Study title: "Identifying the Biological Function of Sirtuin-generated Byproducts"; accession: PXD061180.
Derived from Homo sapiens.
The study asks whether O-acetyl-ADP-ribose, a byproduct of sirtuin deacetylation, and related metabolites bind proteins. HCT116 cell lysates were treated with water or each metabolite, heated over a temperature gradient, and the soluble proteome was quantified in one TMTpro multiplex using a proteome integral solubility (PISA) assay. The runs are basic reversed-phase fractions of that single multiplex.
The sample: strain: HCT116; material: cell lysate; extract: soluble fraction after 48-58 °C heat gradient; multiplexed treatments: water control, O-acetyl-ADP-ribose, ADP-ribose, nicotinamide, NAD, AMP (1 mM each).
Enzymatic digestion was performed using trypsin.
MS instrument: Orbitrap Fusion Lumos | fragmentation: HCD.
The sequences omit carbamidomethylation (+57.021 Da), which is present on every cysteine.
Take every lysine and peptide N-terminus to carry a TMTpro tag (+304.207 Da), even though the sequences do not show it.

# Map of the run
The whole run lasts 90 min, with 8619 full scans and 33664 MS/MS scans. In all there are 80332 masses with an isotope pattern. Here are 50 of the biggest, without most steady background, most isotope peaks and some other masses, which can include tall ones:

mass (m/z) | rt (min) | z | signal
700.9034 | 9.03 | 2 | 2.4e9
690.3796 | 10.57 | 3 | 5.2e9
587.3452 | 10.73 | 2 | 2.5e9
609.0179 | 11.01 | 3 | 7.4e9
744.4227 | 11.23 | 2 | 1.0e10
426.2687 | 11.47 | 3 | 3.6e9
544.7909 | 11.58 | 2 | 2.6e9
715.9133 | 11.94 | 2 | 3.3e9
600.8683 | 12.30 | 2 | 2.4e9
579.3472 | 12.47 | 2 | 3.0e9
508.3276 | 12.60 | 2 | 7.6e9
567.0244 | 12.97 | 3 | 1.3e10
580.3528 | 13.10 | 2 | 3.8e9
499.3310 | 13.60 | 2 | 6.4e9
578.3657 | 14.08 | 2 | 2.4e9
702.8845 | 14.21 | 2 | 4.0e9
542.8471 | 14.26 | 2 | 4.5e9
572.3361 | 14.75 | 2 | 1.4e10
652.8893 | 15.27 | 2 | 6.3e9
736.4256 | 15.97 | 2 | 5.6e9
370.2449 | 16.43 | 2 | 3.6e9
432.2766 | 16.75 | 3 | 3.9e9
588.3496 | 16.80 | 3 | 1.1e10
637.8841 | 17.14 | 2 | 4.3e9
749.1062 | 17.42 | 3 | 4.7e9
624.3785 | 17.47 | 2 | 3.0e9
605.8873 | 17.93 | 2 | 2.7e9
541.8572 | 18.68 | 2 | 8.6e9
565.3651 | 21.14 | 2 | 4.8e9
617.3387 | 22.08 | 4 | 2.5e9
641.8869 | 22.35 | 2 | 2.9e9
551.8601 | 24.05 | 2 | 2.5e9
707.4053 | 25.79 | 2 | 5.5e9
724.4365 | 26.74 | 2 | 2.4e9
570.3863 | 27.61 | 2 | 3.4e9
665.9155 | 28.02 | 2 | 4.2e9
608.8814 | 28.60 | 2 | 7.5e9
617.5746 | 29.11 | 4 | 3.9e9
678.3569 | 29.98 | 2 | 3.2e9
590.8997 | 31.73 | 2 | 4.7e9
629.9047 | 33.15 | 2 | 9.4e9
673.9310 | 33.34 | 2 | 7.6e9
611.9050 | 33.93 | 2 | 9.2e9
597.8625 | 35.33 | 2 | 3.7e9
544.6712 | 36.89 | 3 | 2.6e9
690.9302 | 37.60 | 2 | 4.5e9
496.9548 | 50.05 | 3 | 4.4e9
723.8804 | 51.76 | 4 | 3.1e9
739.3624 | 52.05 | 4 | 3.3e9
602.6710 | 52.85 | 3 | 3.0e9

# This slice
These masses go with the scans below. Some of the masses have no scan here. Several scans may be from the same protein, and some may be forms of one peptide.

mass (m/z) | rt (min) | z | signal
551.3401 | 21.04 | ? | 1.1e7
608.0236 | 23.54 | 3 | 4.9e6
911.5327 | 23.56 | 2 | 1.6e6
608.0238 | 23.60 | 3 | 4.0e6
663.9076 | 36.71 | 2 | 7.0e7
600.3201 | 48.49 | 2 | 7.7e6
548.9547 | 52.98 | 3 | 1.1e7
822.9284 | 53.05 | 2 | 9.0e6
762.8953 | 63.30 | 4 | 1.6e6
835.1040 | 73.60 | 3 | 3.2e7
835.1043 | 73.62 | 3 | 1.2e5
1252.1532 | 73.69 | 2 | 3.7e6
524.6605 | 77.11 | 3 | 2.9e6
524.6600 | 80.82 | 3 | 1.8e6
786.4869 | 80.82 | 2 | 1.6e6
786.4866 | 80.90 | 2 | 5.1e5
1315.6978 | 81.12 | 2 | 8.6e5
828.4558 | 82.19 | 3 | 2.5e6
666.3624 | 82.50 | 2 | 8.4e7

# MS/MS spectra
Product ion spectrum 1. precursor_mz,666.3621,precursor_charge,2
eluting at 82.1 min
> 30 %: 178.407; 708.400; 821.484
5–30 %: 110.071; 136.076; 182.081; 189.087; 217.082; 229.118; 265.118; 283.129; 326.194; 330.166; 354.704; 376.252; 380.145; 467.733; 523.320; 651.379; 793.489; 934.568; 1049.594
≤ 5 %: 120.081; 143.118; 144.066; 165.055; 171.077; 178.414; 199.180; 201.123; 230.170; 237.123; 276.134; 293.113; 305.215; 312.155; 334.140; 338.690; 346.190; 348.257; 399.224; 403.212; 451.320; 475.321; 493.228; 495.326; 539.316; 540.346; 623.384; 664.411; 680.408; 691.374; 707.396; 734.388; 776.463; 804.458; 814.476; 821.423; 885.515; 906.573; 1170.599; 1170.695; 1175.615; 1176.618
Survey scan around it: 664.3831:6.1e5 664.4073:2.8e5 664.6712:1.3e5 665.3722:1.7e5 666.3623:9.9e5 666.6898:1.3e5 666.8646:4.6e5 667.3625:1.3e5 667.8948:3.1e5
Call: AFQGLLDTY
Certainty: 0.99
Annotated peaks:
120.08,imm F
136.08,imm Y
182.08,y1
189.09,internal DT-CO
201.12,internal LD-CO
217.08,internal DT
229.12,internal LD
265.12,y2-H2O
276.13,internal FQ
283.13,y2
305.22,whole tag
312.16,internal LDT-H2O
330.17,internal LDT
348.26,a1
376.25,b1
380.15,y3-H2O
399.22,internal GLLD
493.23,y4-H2O
495.33,a2
523.32,b2
623.38,a3
651.38,b3
680.41,a4
691.37,b4-NH3
708.40,b4
793.49,a5
804.46,b5-NH3
821.48,b5
906.57,a6
934.57,b6
1049.59,b7

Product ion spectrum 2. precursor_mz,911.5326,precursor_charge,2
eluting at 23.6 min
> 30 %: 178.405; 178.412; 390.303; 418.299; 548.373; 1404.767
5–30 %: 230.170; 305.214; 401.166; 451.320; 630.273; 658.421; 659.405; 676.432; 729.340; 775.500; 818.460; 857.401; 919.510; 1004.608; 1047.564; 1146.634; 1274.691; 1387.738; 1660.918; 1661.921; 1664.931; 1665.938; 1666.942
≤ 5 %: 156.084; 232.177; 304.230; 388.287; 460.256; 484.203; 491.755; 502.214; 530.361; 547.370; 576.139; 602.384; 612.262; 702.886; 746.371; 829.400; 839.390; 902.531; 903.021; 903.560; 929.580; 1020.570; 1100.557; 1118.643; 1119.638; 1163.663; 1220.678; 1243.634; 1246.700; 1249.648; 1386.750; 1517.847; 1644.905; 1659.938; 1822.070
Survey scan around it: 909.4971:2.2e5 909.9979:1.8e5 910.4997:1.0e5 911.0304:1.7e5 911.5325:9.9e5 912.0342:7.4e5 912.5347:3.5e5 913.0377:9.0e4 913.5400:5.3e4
Call: IPSTDTQVQPK
Certainty: 0.99
Annotated peaks:
305.21,whole tag
390.30,a1
401.17,internal PSTD
418.30,b1
451.32,y1
502.21,internal PSTDT
530.36,y2-H2O
548.37,y2
602.38,b3
630.27,internal PSTDTQ
658.42,y3-H2O
659.41,y3-NH3
676.43,y3
702.89,y10^2+
775.50,y4
818.46,b5
902.53,parent-H2O^2+
903.02,parent-NH3^2+
903.56,y5
919.51,b6
1004.61,y6
1047.56,b7
1118.64,a8
1119.64,y7
1146.63,b8
1220.68,y8
1246.70,a9
1274.69,b9
1386.75,y10-H2O
1387.74,y10-NH3
1404.77,y10

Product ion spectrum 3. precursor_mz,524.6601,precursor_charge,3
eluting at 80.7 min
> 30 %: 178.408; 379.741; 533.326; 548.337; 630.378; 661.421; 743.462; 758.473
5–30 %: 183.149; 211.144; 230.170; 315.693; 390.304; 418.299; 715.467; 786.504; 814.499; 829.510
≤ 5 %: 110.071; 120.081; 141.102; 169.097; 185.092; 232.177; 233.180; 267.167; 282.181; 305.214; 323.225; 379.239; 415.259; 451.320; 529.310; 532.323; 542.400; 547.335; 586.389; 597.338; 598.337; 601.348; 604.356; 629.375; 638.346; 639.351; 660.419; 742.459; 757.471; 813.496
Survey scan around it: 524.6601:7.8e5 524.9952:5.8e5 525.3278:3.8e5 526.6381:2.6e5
Call: IDPLAPLD[Dehydrated]K
Certainty: 0.90
Annotated peaks:
141.10,internal AP-CO
169.10,internal AP
183.15,internal PL-CO
211.14,internal PL
282.18,internal PLA
305.21,whole tag
379.74,y4^2+
390.30,a1
415.26,y5^2+
418.30,b1
451.32,y1
533.33,b2
548.34,y2
630.38,b3
661.42,y3
715.47,a4
743.46,b4
758.47,y4
786.50,a5
814.50,b5
829.51,y5

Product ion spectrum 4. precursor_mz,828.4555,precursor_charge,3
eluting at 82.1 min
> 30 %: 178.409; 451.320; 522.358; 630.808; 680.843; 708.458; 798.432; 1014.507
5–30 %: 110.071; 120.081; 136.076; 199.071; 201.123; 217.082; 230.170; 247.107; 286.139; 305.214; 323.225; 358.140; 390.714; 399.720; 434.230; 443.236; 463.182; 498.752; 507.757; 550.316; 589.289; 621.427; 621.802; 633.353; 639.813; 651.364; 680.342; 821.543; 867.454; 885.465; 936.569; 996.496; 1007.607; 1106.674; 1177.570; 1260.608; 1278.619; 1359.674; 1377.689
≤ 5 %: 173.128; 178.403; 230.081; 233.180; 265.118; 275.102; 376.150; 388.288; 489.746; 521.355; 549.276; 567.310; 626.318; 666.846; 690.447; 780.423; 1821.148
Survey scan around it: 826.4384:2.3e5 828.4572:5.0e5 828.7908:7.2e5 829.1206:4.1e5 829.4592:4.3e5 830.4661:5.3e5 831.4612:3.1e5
Call: GTSTFSEYTVVADISVAK
Certainty: 0.99
Annotated peaks:
120.08,imm F
136.08,imm Y
173.13,internal TV-CO
199.07,internal SE-H2O
201.12,internal TV
217.08,internal SE
247.11,internal YT-H2O
265.12,internal YT
286.14,internal VAD
305.21,whole tag
451.32,y1
522.36,y2
550.32,b3
621.43,y3
633.35,b4-H2O
651.36,b4
690.45,y4-H2O
708.46,y4
780.42,b5-H2O
798.43,b5
821.54,y5
867.45,b6-H2O
885.47,b6
936.57,y6
996.50,b7-H2O
1007.61,y7
1014.51,b7
1106.67,y8
1177.57,b8
1260.61,b9-H2O
1278.62,b9
1359.67,b10-H2O
1377.69,b10

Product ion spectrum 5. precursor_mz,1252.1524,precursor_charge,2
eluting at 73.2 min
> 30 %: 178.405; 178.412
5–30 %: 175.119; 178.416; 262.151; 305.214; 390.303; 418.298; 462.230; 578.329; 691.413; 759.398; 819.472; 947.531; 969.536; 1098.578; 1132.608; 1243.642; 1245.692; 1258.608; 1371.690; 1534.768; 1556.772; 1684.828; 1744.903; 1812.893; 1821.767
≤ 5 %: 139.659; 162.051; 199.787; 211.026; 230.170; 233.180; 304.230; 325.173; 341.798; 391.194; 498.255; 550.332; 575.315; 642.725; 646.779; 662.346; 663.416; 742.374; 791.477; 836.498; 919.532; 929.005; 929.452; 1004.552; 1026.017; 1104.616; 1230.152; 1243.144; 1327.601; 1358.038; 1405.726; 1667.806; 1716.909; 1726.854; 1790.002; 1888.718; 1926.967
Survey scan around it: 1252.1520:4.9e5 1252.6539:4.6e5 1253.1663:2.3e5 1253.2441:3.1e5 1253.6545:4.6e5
Call: LCLQQGQLCEPLPSLAESR
Certainty: 0.99
Annotated peaks:
175.12,y1
262.15,y2
305.21,whole tag
390.30,a1
391.19,y3
418.30,b1
462.23,y4
498.26,internal PSLAE
550.33,a2
575.32,y5
578.33,b2
662.35,y6
663.42,a3
691.41,b3
742.37,y7-NH3
759.40,y7
791.48,a4
819.47,b4
919.53,a5
947.53,b5
969.54,y9
1004.55,b6
1098.58,y10
1104.62,a7
1132.61,b7
1243.14,parent-H2O^2+
1243.64,parent-NH3^2+
1245.69,b8
1258.61,y11
1371.69,y12
1405.73,b9
1534.77,b10
1556.77,y14
1667.81,y15-NH3
1684.83,y15
1716.91,a12
1744.90,b12
1812.89,y16

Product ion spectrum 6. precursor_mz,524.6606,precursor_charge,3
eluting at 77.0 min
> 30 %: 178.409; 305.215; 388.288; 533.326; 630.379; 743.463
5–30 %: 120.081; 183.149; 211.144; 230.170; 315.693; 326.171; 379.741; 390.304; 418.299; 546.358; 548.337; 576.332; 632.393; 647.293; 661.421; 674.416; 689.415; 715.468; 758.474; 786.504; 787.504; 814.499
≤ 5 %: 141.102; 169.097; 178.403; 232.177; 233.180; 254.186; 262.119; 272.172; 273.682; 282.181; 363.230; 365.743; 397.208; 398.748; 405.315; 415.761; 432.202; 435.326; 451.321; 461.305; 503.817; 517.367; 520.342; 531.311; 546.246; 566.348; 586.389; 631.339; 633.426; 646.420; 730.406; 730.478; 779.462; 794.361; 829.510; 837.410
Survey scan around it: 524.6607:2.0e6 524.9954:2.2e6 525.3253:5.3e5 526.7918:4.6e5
Same precursor as scan 3, but 4 min earlier. Shared peaks include scan 3's b4, b5, y1, y2, y3, y4, y4^2+ and y5.
Call: IDPLAPLD[Dehydrated]K
Certainty: 0.90
Annotated peaks:
141.10,internal AP-CO
169.10,internal AP
183.15,internal PL-CO
211.14,internal PL
282.18,internal PLA
305.22,whole tag
326.17,internal DPL
379.74,y4^2+
390.30,a1
397.21,internal DPLA
418.30,b1
451.32,y1
531.31,y2-NH3
533.33,b2
548.34,y2
630.38,b3
661.42,y3
715.47,a4
743.46,b4
758.47,y4
786.50,a5
787.50,a5 M+1
814.50,b5
829.51,y5

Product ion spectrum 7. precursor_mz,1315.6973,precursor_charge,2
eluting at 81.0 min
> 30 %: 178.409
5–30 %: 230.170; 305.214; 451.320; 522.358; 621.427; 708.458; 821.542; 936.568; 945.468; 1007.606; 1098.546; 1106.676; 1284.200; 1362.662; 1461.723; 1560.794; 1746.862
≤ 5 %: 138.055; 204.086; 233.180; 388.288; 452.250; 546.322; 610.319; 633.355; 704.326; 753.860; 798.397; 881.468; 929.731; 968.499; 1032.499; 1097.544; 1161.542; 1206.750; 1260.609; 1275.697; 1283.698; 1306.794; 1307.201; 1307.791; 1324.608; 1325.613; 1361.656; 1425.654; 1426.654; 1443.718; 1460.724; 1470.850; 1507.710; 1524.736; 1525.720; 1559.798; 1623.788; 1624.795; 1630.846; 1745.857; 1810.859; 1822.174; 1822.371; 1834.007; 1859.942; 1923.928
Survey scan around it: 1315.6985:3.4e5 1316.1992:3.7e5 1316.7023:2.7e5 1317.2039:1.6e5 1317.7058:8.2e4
Against scan 4, this peptide measures about 147.04 Da heavier. The peaks in common include scan 4's y1, y2, y3, y4, y5, y6, y7 and y8. Moved by the same mass: that scan's b4 to 798.40 (b5 here), b5 to 945.47 (b6 here), b6 to 1032.50 (b7 here), b7 to 1161.54 (b8 here), b8 to 1324.61 (b9 here).
Call: M[Oxidation]GTSTFSEYTVVADISVAK
Certainty: 0.99
Annotated peaks:
305.21,whole tag
451.32,y1
452.25,b1
522.36,y2
546.32,b3-CH4SO
610.32,b3
621.43,y3
633.36,b4-CH4SO
708.46,y4
798.40,b5
821.54,y5
881.47,b6-CH4SO
936.57,y6
945.47,b6
968.50,b7-CH4SO
1007.61,y7
1032.50,b7
1097.54,b8-CH4SO
1098.55,b8-CH4SO M+1
1106.68,y8
1161.54,b8
1260.61,b9-CH4SO
1283.70,parent-CH4SO^2+
1306.79,y10
1307.79,y10 M+1
1324.61,b9
1325.61,b9 M+1
1361.66,b10-CH4SO
1362.66,b10-CH4SO M+1
1425.65,b10
1426.65,b10 M+1
1460.72,b11-CH4SO
1524.74,b11
1559.80,b12-CH4SO
1623.79,b12
1624.80,b12 M+1
1745.86,b14-CH4SO

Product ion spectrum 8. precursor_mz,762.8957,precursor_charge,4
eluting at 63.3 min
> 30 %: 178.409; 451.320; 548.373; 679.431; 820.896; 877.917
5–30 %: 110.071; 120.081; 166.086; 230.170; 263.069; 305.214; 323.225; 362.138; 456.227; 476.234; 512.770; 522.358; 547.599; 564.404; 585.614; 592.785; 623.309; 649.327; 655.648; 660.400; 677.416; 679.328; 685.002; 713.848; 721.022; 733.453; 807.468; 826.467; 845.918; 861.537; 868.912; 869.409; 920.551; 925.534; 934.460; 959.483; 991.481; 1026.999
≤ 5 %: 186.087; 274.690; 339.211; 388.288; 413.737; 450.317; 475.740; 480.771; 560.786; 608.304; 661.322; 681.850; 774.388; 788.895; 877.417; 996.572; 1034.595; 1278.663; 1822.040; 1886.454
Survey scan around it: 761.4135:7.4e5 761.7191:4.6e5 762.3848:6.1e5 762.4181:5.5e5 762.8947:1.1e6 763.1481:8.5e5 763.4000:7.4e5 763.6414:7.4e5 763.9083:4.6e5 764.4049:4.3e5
Call: AGGM[Oxidation]HHICIEVDNINAAVM[Oxidation]DLK
Certainty: 0.99
Annotated peaks:
110.07,imm H
186.09,internal NA
263.07,internal M[Oxidation]D
305.21,whole tag
362.14,internal VM[Oxidation]D
413.74,y4^2+
451.32,y1
456.23,b6^2+
476.23,b10^3+
512.77,b7^2+
547.60,b12^3+
564.40,y2
585.61,b13^3+
592.79,b8^2+
623.31,b14^3+
649.33,b9^2+
661.32,b15^3+
679.43,y3
685.00,b16^3+
713.85,b10^2+
774.39,b5
820.90,b12^2+
826.47,y4
861.54,y5-CH4SO
868.91,b13-H2O^2+
869.41,b13-NH3^2+
877.92,b13^2+
925.53,y5
934.46,b14^2+
991.48,b15^2+
996.57,y6
1027.00,b16^2+

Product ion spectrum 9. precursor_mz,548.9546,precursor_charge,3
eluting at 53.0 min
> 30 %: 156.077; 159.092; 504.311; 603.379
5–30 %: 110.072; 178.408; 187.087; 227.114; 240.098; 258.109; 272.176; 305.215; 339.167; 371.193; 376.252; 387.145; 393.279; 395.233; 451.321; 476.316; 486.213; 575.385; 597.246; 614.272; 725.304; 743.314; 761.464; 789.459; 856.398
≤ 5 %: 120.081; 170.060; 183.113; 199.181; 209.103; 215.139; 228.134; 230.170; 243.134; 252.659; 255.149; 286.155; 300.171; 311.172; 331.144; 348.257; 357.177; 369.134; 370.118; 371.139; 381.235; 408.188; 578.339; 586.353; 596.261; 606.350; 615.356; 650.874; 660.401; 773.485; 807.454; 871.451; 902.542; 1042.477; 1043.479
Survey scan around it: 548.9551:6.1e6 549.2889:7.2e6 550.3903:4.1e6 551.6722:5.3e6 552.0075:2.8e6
Call: AQVWLEQVCAH
Certainty: 0.99
Annotated peaks:
110.07,imm H
156.08,y1
159.09,imm W
209.10,y2-H2O
215.14,internal LE-CO
227.11,y2
228.13,internal QV
240.10,internal EQ-H2O
243.13,internal LE
258.11,internal EQ
272.18,internal WL-CO
286.16,internal VW
300.17,internal WL
305.22,whole tag
331.14,internal VCA
339.17,internal EQV-H2O
348.26,a1
357.18,internal EQV
369.13,y3-H2O
371.19,internal LEQ
376.25,b1
387.15,y3
476.32,a2
486.21,y4
504.31,b2
575.39,a3
586.35,b3-NH3
597.25,y5-NH3
603.38,b3
614.27,y5
725.30,y6-H2O
743.31,y6
761.46,a4
789.46,b4
856.40,y7
902.54,b5
1042.48,y8
1043.48,y8 M+1

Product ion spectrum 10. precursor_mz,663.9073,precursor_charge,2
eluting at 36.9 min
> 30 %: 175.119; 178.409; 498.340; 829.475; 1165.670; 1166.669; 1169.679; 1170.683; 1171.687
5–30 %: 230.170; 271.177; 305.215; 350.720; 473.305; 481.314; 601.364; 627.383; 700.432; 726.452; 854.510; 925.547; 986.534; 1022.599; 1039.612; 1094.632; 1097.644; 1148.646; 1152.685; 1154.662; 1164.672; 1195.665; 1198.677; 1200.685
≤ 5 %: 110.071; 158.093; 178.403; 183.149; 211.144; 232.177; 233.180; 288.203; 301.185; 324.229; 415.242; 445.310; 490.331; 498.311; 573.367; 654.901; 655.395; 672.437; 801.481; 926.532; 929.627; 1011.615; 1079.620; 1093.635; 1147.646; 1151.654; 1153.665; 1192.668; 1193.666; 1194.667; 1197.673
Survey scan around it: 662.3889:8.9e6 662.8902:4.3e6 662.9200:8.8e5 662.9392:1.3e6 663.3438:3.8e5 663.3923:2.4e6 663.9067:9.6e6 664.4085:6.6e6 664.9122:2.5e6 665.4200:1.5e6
Call: PAQVEPLLR
Certainty: 0.99
Annotated peaks:
158.09,y1-NH3
175.12,y1
271.18,y2-NH3
288.20,y2
305.22,whole tag
324.23,internal PLL
445.31,a2
473.31,b2
481.31,y4-NH3
498.34,y4
573.37,a3
601.36,b3
627.38,y5
654.90,parent-H2O^2+
655.40,parent-NH3^2+
672.44,a4
700.43,b4
726.45,y6
801.48,a5
829.48,b5
854.51,y7
925.55,y8
926.53,b6
1011.62,a7
1039.61,b7

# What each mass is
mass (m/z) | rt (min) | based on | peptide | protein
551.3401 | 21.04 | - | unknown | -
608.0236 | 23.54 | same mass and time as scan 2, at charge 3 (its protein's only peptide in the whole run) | IPSTDTQVQPK | CIZ1 (rests on one peptide)
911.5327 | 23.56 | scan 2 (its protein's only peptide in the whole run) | IPSTDTQVQPK | CIZ1 (rests on one peptide)
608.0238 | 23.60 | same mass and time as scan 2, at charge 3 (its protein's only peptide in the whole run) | IPSTDTQVQPK | CIZ1 (rests on one peptide)
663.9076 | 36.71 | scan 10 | PAQVEPLLR | NAPRT
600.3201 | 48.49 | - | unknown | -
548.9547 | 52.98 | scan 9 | AQVWLEQVCAH | NAPRT
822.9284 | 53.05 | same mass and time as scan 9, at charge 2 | AQVWLEQVCAH | NAPRT
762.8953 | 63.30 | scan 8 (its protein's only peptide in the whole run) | AGGM[Oxidation]HHICIEVDNINAAVM[Oxidation]DLK | MCEE (rests on one peptide)
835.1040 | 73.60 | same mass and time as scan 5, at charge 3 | LCLQQGQLCEPLPSLAESR | NAPRT
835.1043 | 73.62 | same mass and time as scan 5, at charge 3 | LCLQQGQLCEPLPSLAESR | NAPRT
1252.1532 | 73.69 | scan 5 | LCLQQGQLCEPLPSLAESR | NAPRT
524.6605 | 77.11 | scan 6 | IDPLAPLD[Dehydrated]K | ADH5
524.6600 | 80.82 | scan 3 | IDPLAPLD[Dehydrated]K | ADH5
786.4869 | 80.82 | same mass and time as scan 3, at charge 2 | IDPLAPLD[Dehydrated]K | ADH5
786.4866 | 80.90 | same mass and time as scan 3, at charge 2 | IDPLAPLD[Dehydrated]K | ADH5
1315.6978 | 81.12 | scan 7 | M[Oxidation]GTSTFSEYTVVADISVAK | ADH5
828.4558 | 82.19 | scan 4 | GTSTFSEYTVVADISVAK | ADH5
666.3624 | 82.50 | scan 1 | AFQGLLDTY | NAPRT

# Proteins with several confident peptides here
- Scans 1, 5, 9 and 10: 4 peptides of Nicotinate phosphoribosyltransferase (NAPRT, Q6XQN6). These scans cover residues 246-256, 282-290 and 467-494 of its 538 residues.
- Scans 3, 4, 6 and 7: 3 peptides of Alcohol dehydrogenase class-3 (ADH5, P11766). These scans cover residues 141-168 of its 374 residues.